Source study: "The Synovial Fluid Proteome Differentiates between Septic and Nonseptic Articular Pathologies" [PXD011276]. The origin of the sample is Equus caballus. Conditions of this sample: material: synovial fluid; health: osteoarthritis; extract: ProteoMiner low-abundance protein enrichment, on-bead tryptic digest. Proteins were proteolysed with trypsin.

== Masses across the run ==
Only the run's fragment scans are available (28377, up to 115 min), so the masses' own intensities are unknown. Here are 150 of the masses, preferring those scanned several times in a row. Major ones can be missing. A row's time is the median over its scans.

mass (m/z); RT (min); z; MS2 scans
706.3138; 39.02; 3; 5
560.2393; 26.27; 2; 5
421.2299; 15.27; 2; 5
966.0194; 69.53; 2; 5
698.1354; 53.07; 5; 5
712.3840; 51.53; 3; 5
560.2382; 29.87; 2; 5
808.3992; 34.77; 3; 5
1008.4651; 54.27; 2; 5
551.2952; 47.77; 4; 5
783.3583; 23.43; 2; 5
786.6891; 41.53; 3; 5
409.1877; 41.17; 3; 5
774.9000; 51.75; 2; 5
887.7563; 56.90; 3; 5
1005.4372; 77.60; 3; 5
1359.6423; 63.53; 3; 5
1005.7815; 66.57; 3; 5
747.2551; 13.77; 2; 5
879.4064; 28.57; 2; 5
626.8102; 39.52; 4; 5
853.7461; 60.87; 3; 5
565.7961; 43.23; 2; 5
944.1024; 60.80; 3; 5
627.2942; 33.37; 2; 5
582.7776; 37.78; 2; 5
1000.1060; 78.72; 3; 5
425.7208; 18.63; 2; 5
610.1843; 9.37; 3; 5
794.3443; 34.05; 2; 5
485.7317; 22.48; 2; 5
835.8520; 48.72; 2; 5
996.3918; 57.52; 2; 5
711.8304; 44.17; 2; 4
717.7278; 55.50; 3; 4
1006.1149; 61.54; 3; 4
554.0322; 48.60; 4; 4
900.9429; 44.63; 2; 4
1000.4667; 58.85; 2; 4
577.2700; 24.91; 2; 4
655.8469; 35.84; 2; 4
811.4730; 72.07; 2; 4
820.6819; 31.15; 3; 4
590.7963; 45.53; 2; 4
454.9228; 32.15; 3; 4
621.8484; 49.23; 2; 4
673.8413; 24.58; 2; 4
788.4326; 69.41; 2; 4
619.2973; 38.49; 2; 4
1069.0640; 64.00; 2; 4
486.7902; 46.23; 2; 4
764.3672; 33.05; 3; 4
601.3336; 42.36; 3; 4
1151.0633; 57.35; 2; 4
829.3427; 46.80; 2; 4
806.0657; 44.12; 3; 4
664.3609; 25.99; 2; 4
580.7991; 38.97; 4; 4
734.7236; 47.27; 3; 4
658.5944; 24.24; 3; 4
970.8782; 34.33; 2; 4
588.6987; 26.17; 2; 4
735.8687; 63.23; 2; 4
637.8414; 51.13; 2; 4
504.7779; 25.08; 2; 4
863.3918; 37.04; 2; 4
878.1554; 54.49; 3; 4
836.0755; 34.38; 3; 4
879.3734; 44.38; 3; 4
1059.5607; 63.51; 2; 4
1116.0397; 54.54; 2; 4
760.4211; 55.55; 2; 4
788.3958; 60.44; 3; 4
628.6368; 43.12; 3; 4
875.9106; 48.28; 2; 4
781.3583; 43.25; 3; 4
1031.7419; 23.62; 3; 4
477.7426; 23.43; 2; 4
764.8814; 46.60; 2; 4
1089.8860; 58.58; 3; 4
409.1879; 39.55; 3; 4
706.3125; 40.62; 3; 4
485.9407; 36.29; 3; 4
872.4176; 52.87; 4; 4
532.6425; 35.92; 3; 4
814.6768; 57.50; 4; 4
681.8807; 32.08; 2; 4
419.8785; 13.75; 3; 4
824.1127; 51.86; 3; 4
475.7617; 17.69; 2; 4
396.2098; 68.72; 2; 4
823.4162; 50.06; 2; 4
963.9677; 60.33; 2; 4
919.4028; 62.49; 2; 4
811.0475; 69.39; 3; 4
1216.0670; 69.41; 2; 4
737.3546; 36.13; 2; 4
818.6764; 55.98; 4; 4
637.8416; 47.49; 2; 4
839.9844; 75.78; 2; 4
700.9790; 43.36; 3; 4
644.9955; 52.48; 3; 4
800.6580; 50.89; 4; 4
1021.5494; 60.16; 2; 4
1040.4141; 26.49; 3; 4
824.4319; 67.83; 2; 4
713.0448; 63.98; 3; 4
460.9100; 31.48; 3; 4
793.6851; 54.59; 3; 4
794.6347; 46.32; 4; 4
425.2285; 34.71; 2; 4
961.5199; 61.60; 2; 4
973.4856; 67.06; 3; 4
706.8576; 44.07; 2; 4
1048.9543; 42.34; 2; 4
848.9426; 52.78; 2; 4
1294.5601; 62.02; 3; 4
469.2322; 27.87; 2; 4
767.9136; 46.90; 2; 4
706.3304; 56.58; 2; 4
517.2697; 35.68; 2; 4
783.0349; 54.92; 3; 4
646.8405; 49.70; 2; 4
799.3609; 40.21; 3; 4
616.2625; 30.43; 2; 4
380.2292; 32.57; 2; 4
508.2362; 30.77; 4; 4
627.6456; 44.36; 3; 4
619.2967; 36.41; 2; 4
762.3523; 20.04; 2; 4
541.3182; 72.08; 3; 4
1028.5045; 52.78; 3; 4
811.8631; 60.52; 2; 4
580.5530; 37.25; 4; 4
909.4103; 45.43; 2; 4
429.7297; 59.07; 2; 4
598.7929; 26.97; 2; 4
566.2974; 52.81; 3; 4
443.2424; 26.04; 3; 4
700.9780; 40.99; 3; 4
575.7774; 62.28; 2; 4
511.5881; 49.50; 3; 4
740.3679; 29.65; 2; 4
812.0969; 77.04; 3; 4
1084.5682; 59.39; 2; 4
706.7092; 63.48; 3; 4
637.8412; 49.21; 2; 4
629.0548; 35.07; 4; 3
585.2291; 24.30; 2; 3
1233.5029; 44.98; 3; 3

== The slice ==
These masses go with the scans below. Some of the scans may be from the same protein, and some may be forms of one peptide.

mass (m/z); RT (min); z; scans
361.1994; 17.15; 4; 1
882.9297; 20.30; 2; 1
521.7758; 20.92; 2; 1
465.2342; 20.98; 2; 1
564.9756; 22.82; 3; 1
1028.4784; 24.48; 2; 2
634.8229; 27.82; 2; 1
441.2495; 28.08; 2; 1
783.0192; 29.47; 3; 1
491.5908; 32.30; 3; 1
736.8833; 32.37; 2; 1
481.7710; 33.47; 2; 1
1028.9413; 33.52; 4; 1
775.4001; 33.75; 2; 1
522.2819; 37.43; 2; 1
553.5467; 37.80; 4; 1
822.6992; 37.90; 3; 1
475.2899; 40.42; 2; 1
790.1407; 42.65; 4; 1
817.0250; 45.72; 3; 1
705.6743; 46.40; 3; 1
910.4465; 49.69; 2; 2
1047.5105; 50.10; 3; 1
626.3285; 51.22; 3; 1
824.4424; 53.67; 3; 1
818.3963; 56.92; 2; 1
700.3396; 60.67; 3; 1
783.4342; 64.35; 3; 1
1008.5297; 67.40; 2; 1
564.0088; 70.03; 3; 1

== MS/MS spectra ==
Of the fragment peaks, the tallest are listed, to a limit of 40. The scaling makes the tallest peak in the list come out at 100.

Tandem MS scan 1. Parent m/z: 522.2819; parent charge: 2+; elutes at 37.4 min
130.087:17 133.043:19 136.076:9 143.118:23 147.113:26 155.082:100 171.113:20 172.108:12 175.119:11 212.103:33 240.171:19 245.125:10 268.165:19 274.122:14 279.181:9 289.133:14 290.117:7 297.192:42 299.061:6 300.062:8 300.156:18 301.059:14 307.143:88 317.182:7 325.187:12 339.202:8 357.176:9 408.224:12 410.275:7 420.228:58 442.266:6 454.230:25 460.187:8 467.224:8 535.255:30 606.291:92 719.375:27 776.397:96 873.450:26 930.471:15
Candidate peptides:
  LGPGIADLC(+57.02)K (prob. 99%)
Protein: Prosaposin (PSAP, F6YQM5)
Identified fragments: y1 at 147.113, y2 at 307.143, y3 at 420.228, y4 at 535.255, y5 at 606.291, y6 at 719.375, y7 at 776.397, y8 at 873.450, y9 at 930.471, b2 at 171.113, b3 at 268.165, b4 at 325.187, y1-NH3 at 130.087, y2-H2O at 289.133, y2-NH3 at 290.117, a2 at 143.118, a3 at 240.171, a4 at 297.192, int GP at 155.082, int GPG at 212.103, int LC(+57.02) at 274.122, int IAD at 300.156, int PGIA at 339.202, int GIAD at 357.176, int PGIAD at 454.230, int ADLC(+57.02) at 460.187, C(cam) immonium at 133.043

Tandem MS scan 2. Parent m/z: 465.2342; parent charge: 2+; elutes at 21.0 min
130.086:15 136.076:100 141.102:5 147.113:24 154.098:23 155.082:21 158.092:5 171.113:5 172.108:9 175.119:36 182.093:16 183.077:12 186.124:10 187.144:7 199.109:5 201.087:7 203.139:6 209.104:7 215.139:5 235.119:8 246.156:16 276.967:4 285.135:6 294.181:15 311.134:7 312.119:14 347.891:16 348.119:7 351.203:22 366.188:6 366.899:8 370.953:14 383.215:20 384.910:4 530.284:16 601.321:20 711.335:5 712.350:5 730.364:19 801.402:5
Candidate peptides:
  QAEAFHAR (prob. 99%)
Protein: Apolipoprotein E (APOE, F6VBP9)
Identified fragments: y1 at 175.119, y2 at 246.156, y3 at 383.215, y4 at 530.284, y5 at 601.321, y6 at 730.364, y7 at 801.402, y1-NH3 at 158.092, y3-NH3 at 366.188, y6-H2O at 712.350, b2-H2O at 182.093, b2-NH3 at 183.077, b3-H2O at 311.134, b3-NH3 at 312.119, a2 at 172.108

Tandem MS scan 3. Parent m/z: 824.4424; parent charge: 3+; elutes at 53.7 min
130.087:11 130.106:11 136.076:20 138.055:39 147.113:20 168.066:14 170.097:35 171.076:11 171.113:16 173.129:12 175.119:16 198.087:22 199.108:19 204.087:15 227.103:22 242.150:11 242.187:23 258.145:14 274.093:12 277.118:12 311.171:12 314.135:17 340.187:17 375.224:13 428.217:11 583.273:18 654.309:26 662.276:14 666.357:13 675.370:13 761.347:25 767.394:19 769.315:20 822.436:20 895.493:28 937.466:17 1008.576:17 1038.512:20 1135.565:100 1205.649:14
Candidate peptides:
  LKPELGGEALQSLPTDFSNVVEK (prob. 90%)
Protein: Afamin (AFM, F7B3I5)
Identified fragments: y1 at 147.113, y3 at 375.224, y6 at 675.370, y7 at 822.436, y8 at 937.466, y9 at 1038.512, y10 at 1135.565, b2 at 242.187, b9 at 895.493, b10 at 1008.576, y1-NH3 at 130.087, y2-H2O at 258.145, b12-H2O at 1205.649, int PTD at 314.135, int PEL at 340.187, int PELGGE at 583.273, int PTDFSN at 662.276

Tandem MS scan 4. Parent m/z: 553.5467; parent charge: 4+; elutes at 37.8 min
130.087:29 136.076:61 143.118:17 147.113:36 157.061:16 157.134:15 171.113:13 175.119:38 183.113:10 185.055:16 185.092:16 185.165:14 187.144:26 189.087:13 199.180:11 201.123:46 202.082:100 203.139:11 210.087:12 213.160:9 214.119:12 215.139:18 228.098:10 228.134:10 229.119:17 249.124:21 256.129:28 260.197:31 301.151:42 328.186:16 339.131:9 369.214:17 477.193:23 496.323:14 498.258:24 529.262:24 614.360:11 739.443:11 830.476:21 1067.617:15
Candidate peptides:
  SNVLDIQGSTEGSAIKDHVLK (prob. 90%)
Protein: Protein disulfide-isomerase (PDIA4, F6WGL8)
Identified fragments: y1 at 147.113, y2 at 260.197, y4 at 496.323, y6 at 739.443, y10 at 1067.617, b2 at 202.082, b3 at 301.151, b5 at 529.262, y1-NH3 at 130.087, b2-NH3 at 185.055, int VLD at 328.186

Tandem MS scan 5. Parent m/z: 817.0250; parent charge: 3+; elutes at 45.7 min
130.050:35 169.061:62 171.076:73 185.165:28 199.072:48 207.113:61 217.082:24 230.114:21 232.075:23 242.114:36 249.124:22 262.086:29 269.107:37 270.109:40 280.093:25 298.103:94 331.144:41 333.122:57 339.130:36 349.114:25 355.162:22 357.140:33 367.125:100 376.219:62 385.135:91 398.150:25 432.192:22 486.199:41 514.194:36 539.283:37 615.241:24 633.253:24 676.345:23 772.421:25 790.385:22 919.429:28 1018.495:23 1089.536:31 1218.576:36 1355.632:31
Candidate peptides:
  (-17.03)-QGESFTC(+57.02)AVMHEAVENHYTQK (prob. 99%)
Protein: Immunoglobulin heavy constant mu (IGHM, H9GZQ9)
Identified fragments: y3 at 376.219, y4 at 539.283, y5 at 676.345, y6 at 790.385, y7 at 919.429, y8 at 1018.495, y9 at 1089.536, y10 at 1218.576, y11 at 1355.632, b2 at 169.061, b3 at 298.103, b4 at 385.135, b6 at 633.253, b3-H2O at 280.093, b4-H2O at 367.125, b5-H2O at 514.194, b6-H2O at 615.241, a3 at 270.109, a4 at 357.140, int ES-H2O at 199.072, int ES at 217.082, int TQ at 230.114, int C(+57.02)A at 232.075, int FT at 249.124, int TC(+57.02) at 262.086, int MH at 269.107, int C(+57.02)AV at 331.144, int TC(+57.02)A at 333.122, int MHE at 398.150, int TC(+57.02)AV at 432.192

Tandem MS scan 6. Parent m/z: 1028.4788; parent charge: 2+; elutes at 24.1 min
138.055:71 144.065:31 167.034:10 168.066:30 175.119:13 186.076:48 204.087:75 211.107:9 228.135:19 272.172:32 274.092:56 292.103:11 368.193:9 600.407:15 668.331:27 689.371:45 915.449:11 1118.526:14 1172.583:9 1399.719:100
Candidate peptides: no confident match

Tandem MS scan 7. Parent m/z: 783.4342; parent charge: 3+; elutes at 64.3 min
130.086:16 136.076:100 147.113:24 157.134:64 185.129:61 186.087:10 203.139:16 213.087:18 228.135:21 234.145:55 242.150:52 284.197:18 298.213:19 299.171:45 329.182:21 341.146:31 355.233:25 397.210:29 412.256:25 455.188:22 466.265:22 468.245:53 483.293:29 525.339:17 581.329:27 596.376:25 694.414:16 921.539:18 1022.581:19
Candidate peptides:
  AIIQGLLPDQNYTVQLIAYSK (prob. 99%)
Protein: Collagen alpha-1(XIV) chain (COL14A1, A0A9L0RD15)
Identified fragments: y1 at 147.113, y2 at 234.145, y3 at 397.210, y4 at 468.245, y5 at 581.329, y6 at 694.414, y9 at 1022.581, b2 at 185.129, b3 at 298.213, b5 at 483.293, b6 at 596.376, b9 at 921.539, y1-NH3 at 130.086, b5-NH3 at 466.265, a2 at 157.134, int QG at 186.087, int PD at 213.087, int VQ at 228.135, int IQ at 242.150, int GLL at 284.197, int IQG at 299.171, int TVQ at 329.182, int PDQ at 341.146, int IIQ at 355.233, int IIQG at 412.256, int PDQN at 455.188, Y immonium at 136.076

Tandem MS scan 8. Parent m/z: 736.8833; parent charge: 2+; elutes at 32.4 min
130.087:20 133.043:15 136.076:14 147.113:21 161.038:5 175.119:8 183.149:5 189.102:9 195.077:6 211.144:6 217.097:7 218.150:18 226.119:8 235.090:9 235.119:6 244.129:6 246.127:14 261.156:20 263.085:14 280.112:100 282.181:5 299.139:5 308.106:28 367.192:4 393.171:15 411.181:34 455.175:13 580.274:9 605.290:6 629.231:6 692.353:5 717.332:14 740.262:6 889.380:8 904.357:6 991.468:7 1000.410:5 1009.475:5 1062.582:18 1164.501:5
Candidate peptides:
  C(+57.02)LHPLASETFVAK (prob. 90%)
Protein: Four and a half LIM domains protein 1 (FHL1, A0A9L0R1E1)
Identified fragments: y1 at 147.113, y2 at 218.150, y10 at 1062.582, b3 at 411.181, b6 at 692.353, b9 at 1009.475, y1-NH3 at 130.087, b3-H2O at 393.171, b9-H2O at 991.468, a1 at 133.043, a2 at 246.127, int PLA at 282.181

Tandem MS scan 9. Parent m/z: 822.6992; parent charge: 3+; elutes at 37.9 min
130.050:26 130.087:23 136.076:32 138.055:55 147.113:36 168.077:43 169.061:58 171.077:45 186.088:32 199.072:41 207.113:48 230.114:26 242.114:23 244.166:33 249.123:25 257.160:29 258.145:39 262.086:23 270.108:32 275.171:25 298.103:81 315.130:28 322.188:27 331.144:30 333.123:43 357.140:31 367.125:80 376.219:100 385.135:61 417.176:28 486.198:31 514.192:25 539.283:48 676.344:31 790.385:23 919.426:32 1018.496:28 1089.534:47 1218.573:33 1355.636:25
Relative to scan 5, the neutral mass is about 17.02 Da heavier. Recurring here: that scan's y4, y5, y6, y7, y8, y9, y10 and y11. Shifted by that mass: that scan's b2 to 186.088, b3 to 315.130.
Candidate peptides:
  QGESFTC(+57.02)AVMHEAVENHYTQK (prob. 99%)
Protein: Immunoglobulin heavy constant mu (IGHM, H9GZQ9)
Identified fragments: y1 at 147.113, y2 at 275.171, y3 at 376.219, y4 at 539.283, y5 at 676.344, y6 at 790.385, y7 at 919.426, y8 at 1018.496, y9 at 1089.534, y10 at 1218.573, y11 at 1355.636, b2 at 186.088, b3 at 315.130, y1-NH3 at 130.087, y2-H2O at 257.160, y2-NH3 at 258.145, b2-H2O at 168.077, b2-NH3 at 169.061, b3-NH3 at 298.103, b4-NH3 at 385.135, int TQ at 230.114, int FT at 249.123, int TC(+57.02) at 262.086, int C(+57.02)AV at 331.144, int TC(+57.02)A at 333.123, Y immonium at 136.076

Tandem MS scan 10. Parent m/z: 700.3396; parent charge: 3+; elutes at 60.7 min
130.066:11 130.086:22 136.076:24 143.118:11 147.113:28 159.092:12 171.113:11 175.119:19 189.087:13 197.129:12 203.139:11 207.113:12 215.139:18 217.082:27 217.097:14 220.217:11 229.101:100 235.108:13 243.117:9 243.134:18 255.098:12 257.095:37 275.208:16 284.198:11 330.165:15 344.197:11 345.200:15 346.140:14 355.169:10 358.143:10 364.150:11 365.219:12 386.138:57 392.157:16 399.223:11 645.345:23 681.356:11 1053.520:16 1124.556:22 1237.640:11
Candidate peptides:
  C(+39.99)LELFSELAEDKENYKK (prob. 75%)
Protein: Heat shock protein HSP 90-beta (HSP90AB1, Q9GKX8), if the peptide is right
Identified fragments: y1 at 147.113, y2 at 275.208, y5 at 681.356, y8 at 1053.520, y9 at 1124.556, y10 at 1237.640, b2 at 257.095, b3 at 386.138, y1-NH3 at 130.086, a2 at 229.101, a3 at 358.143, int SE-CO at 189.087, int FS-CO at 207.113, int LE-CO at 215.139, int SE at 217.082, int FS-H2O at 217.097, int FS at 235.108, int LE at 243.134, int SEL at 330.165, int FSE-H2O at 346.140, int FSE at 364.150, Y immonium at 136.076

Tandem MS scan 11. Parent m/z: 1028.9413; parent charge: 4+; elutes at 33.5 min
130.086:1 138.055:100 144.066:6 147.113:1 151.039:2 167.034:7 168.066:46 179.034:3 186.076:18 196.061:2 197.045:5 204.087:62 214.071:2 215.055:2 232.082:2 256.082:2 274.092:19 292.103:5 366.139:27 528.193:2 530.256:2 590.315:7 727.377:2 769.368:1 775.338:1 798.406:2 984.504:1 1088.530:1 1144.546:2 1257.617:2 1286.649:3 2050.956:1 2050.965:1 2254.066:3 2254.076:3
Candidate peptides:
  SSLNQTYIC(+57.02)SVAHPASSTK, glycosylated (about 2061 Da of glycan, composition uncertain), taking the precursor as the M+1 isotope peak (prob. 90%)
Protein: Immunoglobulin heavy constant mu (IGHM, H9GZQ9)
Identified fragments: y1 at 147.113, y6 at 590.315, y7 at 727.377, y8 at 798.406, y10 at 984.504, y11 at 1144.546, y12 at 1257.617, b5 at 530.256, y1-NH3 at 130.086, HexNAc fragment at 138.055, HexNAc fragment at 144.066, HexNAc-2H2O at 168.066, HexNAc-H2O at 186.076, HexNAc at 204.087, HexHexNAc at 366.139, Hex2HexNAc at 528.193, Y0 at 2050.965, Y1 at 2254.066

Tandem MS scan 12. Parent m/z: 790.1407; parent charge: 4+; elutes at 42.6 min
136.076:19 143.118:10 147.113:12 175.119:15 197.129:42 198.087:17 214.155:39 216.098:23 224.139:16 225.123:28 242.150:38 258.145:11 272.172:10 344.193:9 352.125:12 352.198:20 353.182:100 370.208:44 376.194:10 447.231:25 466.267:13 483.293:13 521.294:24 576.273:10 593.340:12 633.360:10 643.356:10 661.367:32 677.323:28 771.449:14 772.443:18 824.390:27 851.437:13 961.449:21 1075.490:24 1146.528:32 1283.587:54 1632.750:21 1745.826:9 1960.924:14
Candidate peptides:
  QLQLQGGSGLNTGSALSYVHANHFTEAGGSR (prob. 99%)
Protein: Collagen alpha-3(VI) chain (COL6A3, A0A5F5PTP6)
Identified fragments: y1 at 175.119, y4 at 376.194, y5 at 447.231, y6 at 576.273, y7 at 677.323, y8 at 824.390, y9 at 961.449, y10 at 1075.490, y11 at 1146.528, y12 at 1283.587, y15 at 1632.750, y16 at 1745.826, y19 at 1960.924, b2 at 242.150, b3 at 370.208, b4 at 483.293, b2-H2O at 224.139, b2-NH3 at 225.123, b3-H2O at 352.198, b3-NH3 at 353.182, b4-NH3 at 466.267, b5-H2O at 593.340, b9-H2O at 851.437, a2 at 214.155, int NT-H2O at 198.087, int NT at 216.098, int SGL at 258.145, Y immonium at 136.076

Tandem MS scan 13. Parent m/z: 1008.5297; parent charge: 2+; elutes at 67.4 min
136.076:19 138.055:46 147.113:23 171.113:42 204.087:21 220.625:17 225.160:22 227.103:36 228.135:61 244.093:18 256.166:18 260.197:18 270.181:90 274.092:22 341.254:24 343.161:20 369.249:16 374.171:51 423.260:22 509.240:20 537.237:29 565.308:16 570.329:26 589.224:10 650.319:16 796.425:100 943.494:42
Candidate peptides:
  IGVVQFSNEVFPEFYLK (prob. 99%)
Protein: Collagen alpha-3(VI) chain (COL6A3, A0A5F5PTP6)
Identified fragments: y1 at 147.113, y2 at 260.197, y3 at 423.260, y4 at 570.329, y6 at 796.425, y7 at 943.494, b2 at 171.113, b3 at 270.181, b4 at 369.249, a4 at 341.254, int PE at 227.103, int VQ at 228.135, int NE at 244.093, int GVV at 256.166, int NEV at 343.161, int FPE at 374.171, int PEFY at 537.237, int PEFYL at 650.319, Y immonium at 136.076

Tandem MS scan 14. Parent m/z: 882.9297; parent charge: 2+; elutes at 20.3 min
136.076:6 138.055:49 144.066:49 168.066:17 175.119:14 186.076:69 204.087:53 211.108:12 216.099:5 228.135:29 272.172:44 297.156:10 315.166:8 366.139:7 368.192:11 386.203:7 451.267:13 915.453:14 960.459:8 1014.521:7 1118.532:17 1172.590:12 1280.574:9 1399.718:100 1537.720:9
Candidate peptides:
  VQSAVGTGPTTEPR and O-linked sugar of composition HexNAc1Hex1 (+365.132 Da), position not fixed by the fragments (prob. 90%)
Protein: Apolipoprotein E (APOE, F6VBP9)
Identified fragments: y1 at 175.119, y2 at 272.172, y9 at 915.453, y10 at 1014.521, y12 at 1172.590, b2 at 228.135, b3 at 315.166, b4 at 386.203, b2-NH3 at 211.108, b3-H2O at 297.156, b4-H2O at 368.192, HexNAc fragment at 138.055, HexNAc fragment at 144.066, HexNAc-2H2O at 168.066, HexNAc-H2O at 186.076, HexNAc at 204.087, HexHexNAc at 366.139, Y0 at 1399.718, int QS at 216.099

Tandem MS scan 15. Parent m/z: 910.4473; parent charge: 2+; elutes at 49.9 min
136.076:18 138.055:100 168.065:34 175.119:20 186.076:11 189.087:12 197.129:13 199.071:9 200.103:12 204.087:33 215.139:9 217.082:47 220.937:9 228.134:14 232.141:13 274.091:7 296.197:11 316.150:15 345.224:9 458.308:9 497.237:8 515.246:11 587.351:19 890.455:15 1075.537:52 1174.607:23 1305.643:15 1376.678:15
Candidate peptides:
  SEVQAMVGQSTDELLGR (prob. 99%)
Protein: Apolipoprotein E (APOE, F6VBP9)
Identified fragments: y1 at 175.119, y2 at 232.141, y3 at 345.224, y4 at 458.308, y5 at 587.351, y8 at 890.455, y10 at 1075.537, y11 at 1174.607, y12 at 1305.643, y13 at 1376.678, b2 at 217.082, b3 at 316.150, b5 at 515.246, b2-H2O at 199.071, b5-H2O at 497.237, a2 at 189.087, int QA at 200.103, int VQ at 228.134

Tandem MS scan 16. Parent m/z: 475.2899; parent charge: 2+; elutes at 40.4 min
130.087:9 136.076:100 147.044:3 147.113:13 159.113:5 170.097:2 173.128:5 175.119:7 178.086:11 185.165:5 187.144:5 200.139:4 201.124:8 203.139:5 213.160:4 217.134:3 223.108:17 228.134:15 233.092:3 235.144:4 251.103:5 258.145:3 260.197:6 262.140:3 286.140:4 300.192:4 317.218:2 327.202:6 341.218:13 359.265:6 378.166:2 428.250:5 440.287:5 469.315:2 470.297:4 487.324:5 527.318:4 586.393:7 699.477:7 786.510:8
Candidate peptides:
  YSLVQVIK (prob. 99%)
Protein: Fetuin B (FETUB, F6RRV1)
Identified fragments: y1 at 147.113, y2 at 260.197, y3 at 359.265, y4 at 487.324, y5 at 586.393, y6 at 699.477, y7 at 786.510, b2 at 251.103, y1-NH3 at 130.087, y4-H2O at 469.315, y4-NH3 at 470.297, b2-H2O at 233.092, a2 at 223.108, int SL-CO at 173.128, int LV-CO at 185.165, int VQ-CO at 200.139, int SL at 201.124, int LV at 213.160, int VQ at 228.134, int SLV at 300.192, int VQV at 327.202, int LVQ at 341.218, int SLVQ at 428.250, int LVQV at 440.287, Y immonium at 136.076

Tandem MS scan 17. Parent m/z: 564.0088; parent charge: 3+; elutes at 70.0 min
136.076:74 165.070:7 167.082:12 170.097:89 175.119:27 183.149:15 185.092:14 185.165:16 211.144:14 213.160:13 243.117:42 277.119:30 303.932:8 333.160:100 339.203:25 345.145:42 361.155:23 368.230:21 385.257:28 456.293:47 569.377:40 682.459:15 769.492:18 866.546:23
Candidate peptides:
  IAPLQGMLPSLLAPLR (prob. 90%)
Protein: Collagen alpha-3(VI) chain (COL6A3, A0A5F5PTP6)
Identified fragments: y1 at 175.119, y3 at 385.257, y4 at 456.293, y5 at 569.377, y6 at 682.459, y7 at 769.492, y8 at 866.546, y3-NH3 at 368.230, int PLQ at 339.203

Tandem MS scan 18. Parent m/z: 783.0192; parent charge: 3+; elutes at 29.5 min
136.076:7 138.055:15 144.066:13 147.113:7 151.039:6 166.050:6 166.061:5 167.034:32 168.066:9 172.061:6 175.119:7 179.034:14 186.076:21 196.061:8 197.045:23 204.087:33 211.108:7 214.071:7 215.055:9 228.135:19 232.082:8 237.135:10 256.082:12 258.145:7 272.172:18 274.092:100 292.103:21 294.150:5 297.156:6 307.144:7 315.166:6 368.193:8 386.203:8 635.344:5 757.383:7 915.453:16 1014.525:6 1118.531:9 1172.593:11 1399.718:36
Candidate peptides:
  VQSAVGTGPTTEPR and O-linked sugar of composition HexNAc1Hex1NeuAc2 (+947.323 Da), position not fixed by the fragments (prob. 90%)
Protein: Apolipoprotein E (APOE, F6VBP9)
Identified fragments: y1 at 175.119, y2 at 272.172, y7 at 757.383, y9 at 915.453, y10 at 1014.525, y12 at 1172.593, b2 at 228.135, b3 at 315.166, b4 at 386.203, b2-NH3 at 211.108, b3-H2O at 297.156, b4-H2O at 368.193, HexNAc fragment at 138.055, HexNAc fragment at 144.066, HexNAc-2H2O at 168.066, HexNAc-H2O at 186.076, HexNAc at 204.087, NeuAc-H2O at 274.092, NeuAc at 292.103, Y0 at 1399.718, int SAV at 258.145

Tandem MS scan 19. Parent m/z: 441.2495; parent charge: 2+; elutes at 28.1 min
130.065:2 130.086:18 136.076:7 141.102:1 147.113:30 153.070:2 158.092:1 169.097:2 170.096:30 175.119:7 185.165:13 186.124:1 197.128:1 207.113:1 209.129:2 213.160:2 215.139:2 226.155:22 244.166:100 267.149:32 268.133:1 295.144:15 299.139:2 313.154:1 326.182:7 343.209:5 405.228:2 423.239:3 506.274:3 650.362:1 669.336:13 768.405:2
Candidate peptides:
  IVYYPAR (prob. 95%)
Protein: Collagen alpha-1(XIV) chain (COL14A1, A0A9L0RD15)
Identified fragments: y1 at 175.119, y3 at 343.209, y4 at 506.274, y5 at 669.336, y6 at 768.405, b2 at 213.160, y1-NH3 at 158.092, y3-NH3 at 326.182, a2 at 185.165, Y immonium at 136.076

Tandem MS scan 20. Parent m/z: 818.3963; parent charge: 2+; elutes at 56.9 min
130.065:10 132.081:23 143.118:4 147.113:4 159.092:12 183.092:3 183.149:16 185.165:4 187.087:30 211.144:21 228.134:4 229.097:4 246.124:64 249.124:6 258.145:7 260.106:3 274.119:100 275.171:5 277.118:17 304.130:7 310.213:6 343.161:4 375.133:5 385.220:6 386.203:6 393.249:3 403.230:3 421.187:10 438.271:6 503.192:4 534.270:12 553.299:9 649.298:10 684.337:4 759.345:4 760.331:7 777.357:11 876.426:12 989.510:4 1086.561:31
Candidate peptides:
  SWFEPLVQDMQQK (prob. 99%)
Protein: Apolipoprotein E (APOE, F6VBP9)
Identified fragments: y1 at 147.113, y2 at 275.171, y3 at 403.230, y4 at 534.270, y5 at 649.298, y6 at 777.357, y7 at 876.426, y8 at 989.510, y9 at 1086.561, b2 at 274.119, b3 at 421.187, y2-NH3 at 258.145, y3-H2O at 385.220, y3-NH3 at 386.203, y6-H2O at 759.345, y6-NH3 at 760.331, a2 at 246.124, int PL-CO at 183.149, int PL at 211.144, int VQ at 228.134, int FE-CO at 249.124, int MQ at 260.106, int FE at 277.118, int PLV at 310.213, int VQD at 343.161, int QDM at 375.133, int PLVQ at 438.271, int QDMQ at 503.192, int PLVQD at 553.299, int PLVQDM at 684.337, W immonium at 159.092

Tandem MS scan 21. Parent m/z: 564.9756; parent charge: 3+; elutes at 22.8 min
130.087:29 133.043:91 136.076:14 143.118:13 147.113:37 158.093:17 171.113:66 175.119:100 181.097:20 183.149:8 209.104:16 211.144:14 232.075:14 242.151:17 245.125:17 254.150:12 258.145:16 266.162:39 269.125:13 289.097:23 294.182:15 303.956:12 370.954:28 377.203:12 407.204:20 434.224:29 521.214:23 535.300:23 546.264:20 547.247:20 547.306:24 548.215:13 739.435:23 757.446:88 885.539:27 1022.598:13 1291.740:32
Candidate peptides:
  IGAC(+57.02)PTAHKPLLGTEK (prob. 99%)
Protein: Prosaposin (PSAP, F6YQM5)
Identified fragments: y1 at 147.113, y3 at 377.203, y4 at 434.224, y5 at 547.306, y7 at 757.446, y8 at 885.539, y9 at 1022.598, y12 at 1291.740, b2 at 171.113, b3 at 242.151, y1-NH3 at 130.087, y2-H2O at 258.145, y4-NH3^2 at 209.104, y7-H2O at 739.435, a2 at 143.118, int PL-CO at 183.149, int PL at 211.144, int AC(+57.02) at 232.075, int HK at 266.162, int GAC(+57.02) at 289.097, int PTAH at 407.204, int PTAHK at 535.300, C(cam) immonium at 133.043

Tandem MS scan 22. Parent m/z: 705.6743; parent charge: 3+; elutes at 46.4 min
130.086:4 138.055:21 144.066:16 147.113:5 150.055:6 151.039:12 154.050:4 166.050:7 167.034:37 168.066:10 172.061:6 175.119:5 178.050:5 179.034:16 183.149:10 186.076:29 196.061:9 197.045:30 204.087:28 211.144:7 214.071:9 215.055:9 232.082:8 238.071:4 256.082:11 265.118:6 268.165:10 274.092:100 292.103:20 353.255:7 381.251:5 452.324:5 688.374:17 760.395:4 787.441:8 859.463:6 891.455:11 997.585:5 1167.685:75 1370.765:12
Candidate peptides:
  LGPLVAQAAT(+947.32)AR (prob. 90%)
Protein: Apolipoprotein E (APOE, F6VBP9)
Identified fragments: y1 at 175.119, y7 at 688.374, y8 at 787.441, y10 at 997.585, b3 at 268.165, b4 at 381.251, a4 at 353.255, HexNAc fragment at 138.055, HexNAc fragment at 144.066, HexNAc-2H2O at 168.066, HexNAc-H2O at 186.076, HexNAc at 204.087, NeuAc-H2O at 274.092, NeuAc at 292.103, Y0 at 1167.685, Y1 at 1370.765, int PL-CO at 183.149, int PL at 211.144

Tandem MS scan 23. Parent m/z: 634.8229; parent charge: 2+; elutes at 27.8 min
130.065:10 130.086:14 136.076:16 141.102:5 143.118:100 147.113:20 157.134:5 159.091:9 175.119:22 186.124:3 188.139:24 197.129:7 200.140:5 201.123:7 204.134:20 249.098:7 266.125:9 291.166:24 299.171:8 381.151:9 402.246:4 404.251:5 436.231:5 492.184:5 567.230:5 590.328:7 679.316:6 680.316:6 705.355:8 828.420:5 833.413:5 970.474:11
Candidate peptides:
  (+57.02)-IQHQDWLSGK (prob. 75%)
Protein: Immunoglobulin heavy constant mu (IGHM, H9GZQ9), if the peptide is right
Identified fragments: y1 at 147.113, y2 at 204.134, y3 at 291.166, y4 at 404.251, y5 at 590.328, y6 at 705.355, y7 at 833.413, y8 at 970.474, b2 at 299.171, b3 at 436.231, b5 at 679.316, y1-NH3 at 130.086, y2-H2O at 186.124, a1 at 143.118, int LS at 201.123, int QH at 266.125, int HQD at 381.151, int HQDW at 567.230, W immonium at 159.091

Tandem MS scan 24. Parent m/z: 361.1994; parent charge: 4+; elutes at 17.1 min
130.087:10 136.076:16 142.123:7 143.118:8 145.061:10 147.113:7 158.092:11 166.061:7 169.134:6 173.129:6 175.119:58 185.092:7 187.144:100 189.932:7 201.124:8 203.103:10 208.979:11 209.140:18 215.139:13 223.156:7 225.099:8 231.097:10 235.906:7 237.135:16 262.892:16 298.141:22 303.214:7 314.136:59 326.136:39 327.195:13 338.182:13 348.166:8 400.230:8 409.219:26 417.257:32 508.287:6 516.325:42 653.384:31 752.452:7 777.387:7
Candidate peptides:
  TLSGTTEVHVNKR (prob. 99%)
Protein: Collagen alpha-3(VI) chain (COL6A3, A0A5F5PTP6)
Identified fragments: y1 at 175.119, y2 at 303.214, y3 at 417.257, y4 at 516.325, y5 at 653.384, y5^2 at 327.195, y6 at 752.452, b2 at 215.139, y1-NH3 at 158.092, y3-NH3 at 400.230, a2 at 187.144, int SG at 145.061, int LS-CO at 173.129, int TT-H2O at 185.092, int LS at 201.124, int TT at 203.103, int VH-CO at 209.140, int TE at 231.097, int VH at 237.135

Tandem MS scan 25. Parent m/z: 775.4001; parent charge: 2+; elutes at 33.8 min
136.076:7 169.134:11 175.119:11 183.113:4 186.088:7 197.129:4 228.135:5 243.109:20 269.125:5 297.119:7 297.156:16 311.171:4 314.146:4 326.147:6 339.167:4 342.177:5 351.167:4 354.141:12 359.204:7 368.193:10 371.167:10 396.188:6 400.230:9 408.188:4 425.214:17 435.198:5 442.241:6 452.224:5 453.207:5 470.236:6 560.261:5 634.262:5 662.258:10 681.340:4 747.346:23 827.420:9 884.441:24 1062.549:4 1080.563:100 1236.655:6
Candidate peptides:
  GGQAGVPVGPGLC(+57.02)PQR (prob. 99%)
Protein: Collagen type V alpha 3 chain (COL5A3, A0A9L0S3F4)
Identified fragments: y1 at 175.119, y3 at 400.230, y4 at 560.261, y7 at 827.420, y8 at 884.441, y10 at 1080.563, y12 at 1236.655, b3 at 243.109, b4 at 314.146, b5 at 371.167, b6 at 470.236, b4-NH3 at 297.119, b5-NH3 at 354.141, b6-H2O at 452.224, b6-NH3 at 453.207, a6 at 442.241, int VP-CO at 169.134, int GQ at 186.088, int VP at 197.129, int AGV at 228.135, int VGPG at 311.171

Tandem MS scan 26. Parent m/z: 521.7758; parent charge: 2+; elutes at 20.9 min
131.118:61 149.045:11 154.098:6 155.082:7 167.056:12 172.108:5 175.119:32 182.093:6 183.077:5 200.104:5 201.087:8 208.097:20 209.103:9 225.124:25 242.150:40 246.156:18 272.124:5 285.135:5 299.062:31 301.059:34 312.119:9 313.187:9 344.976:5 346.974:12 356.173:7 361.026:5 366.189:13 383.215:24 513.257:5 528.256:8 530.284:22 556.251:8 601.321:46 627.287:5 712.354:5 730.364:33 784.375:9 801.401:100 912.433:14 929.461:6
Compared with scan 2, this peptide measures about 113.08 Da heavier. The peaks in common include scan 2's y1, y2, y3, y4, y5, y6 and y7.
Candidate peptides:
  LQAEAFHAR (prob. 99%)
Protein: Apolipoprotein E (APOE, F6VBP9)
Identified fragments: y1 at 175.119, y2 at 246.156, y3 at 383.215, y4 at 530.284, y5 at 601.321, y6 at 730.364, y7 at 801.401, y8 at 929.461, b2 at 242.150, b3 at 313.187, y3-NH3 at 366.189, y6-H2O at 712.354, y7-NH3 at 784.375, y8-NH3 at 912.433, b2-NH3 at 225.124, int QA-CO at 172.108, int AE-H2O at 183.077, int QA at 200.104, int AE at 201.087, int HA at 209.103, int AEA at 272.124, int FH at 285.135, int AFH at 356.173

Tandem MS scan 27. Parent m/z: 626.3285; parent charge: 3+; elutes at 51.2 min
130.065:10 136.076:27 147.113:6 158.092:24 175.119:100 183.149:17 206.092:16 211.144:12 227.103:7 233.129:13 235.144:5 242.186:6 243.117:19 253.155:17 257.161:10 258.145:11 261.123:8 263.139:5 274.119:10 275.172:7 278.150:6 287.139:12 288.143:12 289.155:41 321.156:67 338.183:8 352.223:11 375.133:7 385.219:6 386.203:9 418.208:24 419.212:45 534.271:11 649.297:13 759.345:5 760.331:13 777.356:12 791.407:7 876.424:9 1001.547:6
Relative to scan 20, the neutral mass is about 241.19 Da heavier. Shared peaks include that scan's y1, y2, y4, y5, y6 and y7.
Candidate peptides:
  LKSWFEPLVQDMQQK (prob. 99%)
Protein: Apolipoprotein E (APOE, F6VBP9)
Identified fragments: y1 at 147.113, y2 at 275.172, y4 at 534.271, y5 at 649.297, y6 at 777.356, y7 at 876.424, b2 at 242.186, b6 at 791.407, b8 at 1001.547, y2-H2O at 257.161, y2-NH3 at 258.145, y3-H2O at 385.219, y3-NH3 at 386.203, y6-H2O at 759.345, y6-NH3 at 760.331

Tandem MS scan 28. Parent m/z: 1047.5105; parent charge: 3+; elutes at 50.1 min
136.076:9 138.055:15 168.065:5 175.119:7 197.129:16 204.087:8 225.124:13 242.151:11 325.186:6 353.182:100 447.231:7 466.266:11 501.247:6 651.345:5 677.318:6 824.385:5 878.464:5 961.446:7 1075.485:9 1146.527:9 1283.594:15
Against scan 12, the neutral mass is about 17.02 Da lighter. Recurring here: that scan's y1, y5, y7, y8, y9, y10, y11 and y12. Shifted by that mass: scan 12's b2 to 225.124, b3 to 353.182, b4 to 466.266.
Candidate peptides:
  (-17.03)-QLQLQGGSGLNTGSALSYVHANHFTEAGGSR (prob. 90%)
Protein: Collagen alpha-3(VI) chain (COL6A3, A0A5F5PTP6)
Identified fragments: y1 at 175.119, y5 at 447.231, y7 at 677.318, y8 at 824.385, y9 at 961.446, y10 at 1075.485, y11 at 1146.527, y12 at 1283.594, b2 at 225.124, b3 at 353.182, b4 at 466.266, b6 at 651.345, a2 at 197.129, a3 at 325.186, int LQ at 242.151, Y immonium at 136.076

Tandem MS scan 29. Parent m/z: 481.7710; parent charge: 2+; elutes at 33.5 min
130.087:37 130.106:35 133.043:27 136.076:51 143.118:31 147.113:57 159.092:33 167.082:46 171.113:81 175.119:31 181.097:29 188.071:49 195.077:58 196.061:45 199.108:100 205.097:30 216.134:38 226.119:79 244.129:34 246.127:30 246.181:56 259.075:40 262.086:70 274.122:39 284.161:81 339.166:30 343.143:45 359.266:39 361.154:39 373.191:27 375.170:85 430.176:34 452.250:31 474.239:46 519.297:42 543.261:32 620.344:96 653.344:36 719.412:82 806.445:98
Candidate peptides:
  (+57.02)-VSVTC(+57.02)LVK (prob. 90%)
Protein: Immunoglobulin heavy constant mu (IGHM, H9GZQ9)
Identified fragments: y1 at 147.113, y2 at 246.181, y3 at 359.266, y4 at 519.297, y5 at 620.344, y6 at 719.412, y7 at 806.445, b2 at 244.129, y1-NH3 at 130.087, b2-H2O at 226.119, a2 at 216.134, int VTC(+57.02)-H2O at 343.143, int VTC(+57.02) at 361.154, int C(+57.02)LV at 373.191, int TC(+57.02)L at 375.170, int VTC(+57.02)L at 474.239, C(cam) immonium at 133.043

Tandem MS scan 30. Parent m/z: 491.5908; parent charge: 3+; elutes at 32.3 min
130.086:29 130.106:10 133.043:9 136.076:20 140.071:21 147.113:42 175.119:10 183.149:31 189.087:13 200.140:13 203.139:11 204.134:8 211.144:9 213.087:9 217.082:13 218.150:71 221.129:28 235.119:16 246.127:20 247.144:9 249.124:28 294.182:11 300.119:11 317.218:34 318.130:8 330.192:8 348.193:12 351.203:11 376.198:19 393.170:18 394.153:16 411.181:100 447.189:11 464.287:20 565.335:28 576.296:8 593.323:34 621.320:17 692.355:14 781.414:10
The same neutral mass as scan 8, at another charge and at about the same time. Recurring here: that scan's b3, b6, y1 and y2.
Candidate peptides:
  C(+57.02)LHPLASETFVAK (prob. 99%)
Protein: Four and a half LIM domains protein 1 (FHL1, A0A9L0R1E1)
Identified fragments: y1 at 147.113, y2 at 218.150, y3 at 317.218, y4 at 464.287, y5 at 565.335, y7 at 781.414, b3 at 411.181, b5 at 621.320, b6 at 692.355, y1-NH3 at 130.086, y2-H2O at 200.140, b3-H2O at 393.170, a1 at 133.043, a2 at 246.127, a5 at 593.323, int PL-CO at 183.149, int SE-CO at 189.087, int PL at 211.144, int SE at 217.082, int TF-CO at 221.129, int HP at 235.119, int FV at 247.144, int TF at 249.124, int SET-H2O at 300.119, int SET at 318.130, int TFV at 348.193

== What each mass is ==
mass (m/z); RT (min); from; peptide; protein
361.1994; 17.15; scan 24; TLSGTTEVHVNKR; COL6A3
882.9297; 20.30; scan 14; VQSAVGTGPTTEPR and O-linked sugar of composition HexNAc1Hex1 (+365.132 Da), position not fixed by the fragments; APOE
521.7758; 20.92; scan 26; LQAEAFHAR; APOE
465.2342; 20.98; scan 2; QAEAFHAR; APOE
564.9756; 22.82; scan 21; IGAC(+57.02)PTAHKPLLGTEK; PSAP
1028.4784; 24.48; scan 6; unknown; -
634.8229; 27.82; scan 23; (+57.02)-IQHQDWLSGK (uncertain); IGHM, if the peptide is right
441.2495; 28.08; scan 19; IVYYPAR; COL14A1
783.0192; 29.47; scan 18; VQSAVGTGPTTEPR plus O-linked sugar of composition HexNAc1Hex1NeuAc2 (+947.323 Da), site not determined; APOE
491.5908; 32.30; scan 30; C(+57.02)LHPLASETFVAK; FHL1
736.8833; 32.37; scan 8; C(+57.02)LHPLASETFVAK; FHL1
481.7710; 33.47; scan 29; (+57.02)-VSVTC(+57.02)LVK; IGHM
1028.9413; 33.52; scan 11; SSLNQTYIC(+57.02)SVAHPASSTK, glycosylated (about 2061 Da of glycan, composition uncertain), taking the precursor as the M+1 isotope peak; IGHM
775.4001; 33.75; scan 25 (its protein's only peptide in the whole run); GGQAGVPVGPGLC(+57.02)PQR; COL5A3 (rests on one peptide)
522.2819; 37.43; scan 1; LGPGIADLC(+57.02)K; PSAP
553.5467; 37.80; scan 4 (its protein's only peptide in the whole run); SNVLDIQGSTEGSAIKDHVLK; PDIA4 (rests on one peptide)
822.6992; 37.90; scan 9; QGESFTC(+57.02)AVMHEAVENHYTQK; IGHM
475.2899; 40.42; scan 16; YSLVQVIK; FETUB
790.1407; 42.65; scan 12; QLQLQGGSGLNTGSALSYVHANHFTEAGGSR; COL6A3
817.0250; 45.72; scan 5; (-17.03)-QGESFTC(+57.02)AVMHEAVENHYTQK; IGHM
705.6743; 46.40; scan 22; LGPLVAQAAT(+947.32)AR; APOE
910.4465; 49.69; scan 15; SEVQAMVGQSTDELLGR; APOE
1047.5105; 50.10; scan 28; (-17.03)-QLQLQGGSGLNTGSALSYVHANHFTEAGGSR; COL6A3
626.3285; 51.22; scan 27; LKSWFEPLVQDMQQK; APOE
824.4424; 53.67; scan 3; LKPELGGEALQSLPTDFSNVVEK; AFM
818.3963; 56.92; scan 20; SWFEPLVQDMQQK; APOE
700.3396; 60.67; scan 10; C(+39.99)LELFSELAEDKENYKK (uncertain); HSP90AB1, if the peptide is right
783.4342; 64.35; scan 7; AIIQGLLPDQNYTVQLIAYSK; COL14A1
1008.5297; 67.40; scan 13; IGVVQFSNEVFPEFYLK; COL6A3
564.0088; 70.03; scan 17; IAPLQGMLPSLLAPLR; COL6A3

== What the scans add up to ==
- Scans 1 and 21: 2 peptides of Prosaposin (PSAP, F6YQM5). These scans cover residues 233-242 and 478-493 of its 551 residues.
- Scans 2, 14, 15, 18, 20, 22, 26 and 27: 7 peptides of Apolipoprotein E (APOE, F6VBP9). These scans cover residues 135-151, 196-207, 256-279 and 287-300 of its 303 residues.
- Scans 5, 9, 11 and 29: 3 peptides of Immunoglobulin heavy constant mu (IGHM, H9GZQ9). These scans cover residues 203-221, 370-377 and 428-448 of its 525 residues. Scan 23 may belong here too.
- Scans 7 and 19: 2 peptides of Collagen alpha-1(XIV) chain (COL14A1, A0A9L0RD15). These scans cover residues 84-104 and 385-391 of its 1796 residues.
- Scans 12, 13, 17, 24 and 28: 4 peptides of Collagen alpha-3(VI) chain (COL6A3, A0A5F5PTP6). These scans cover residues 716-744, 814-844 and 1581-1597 of its 3273 residues.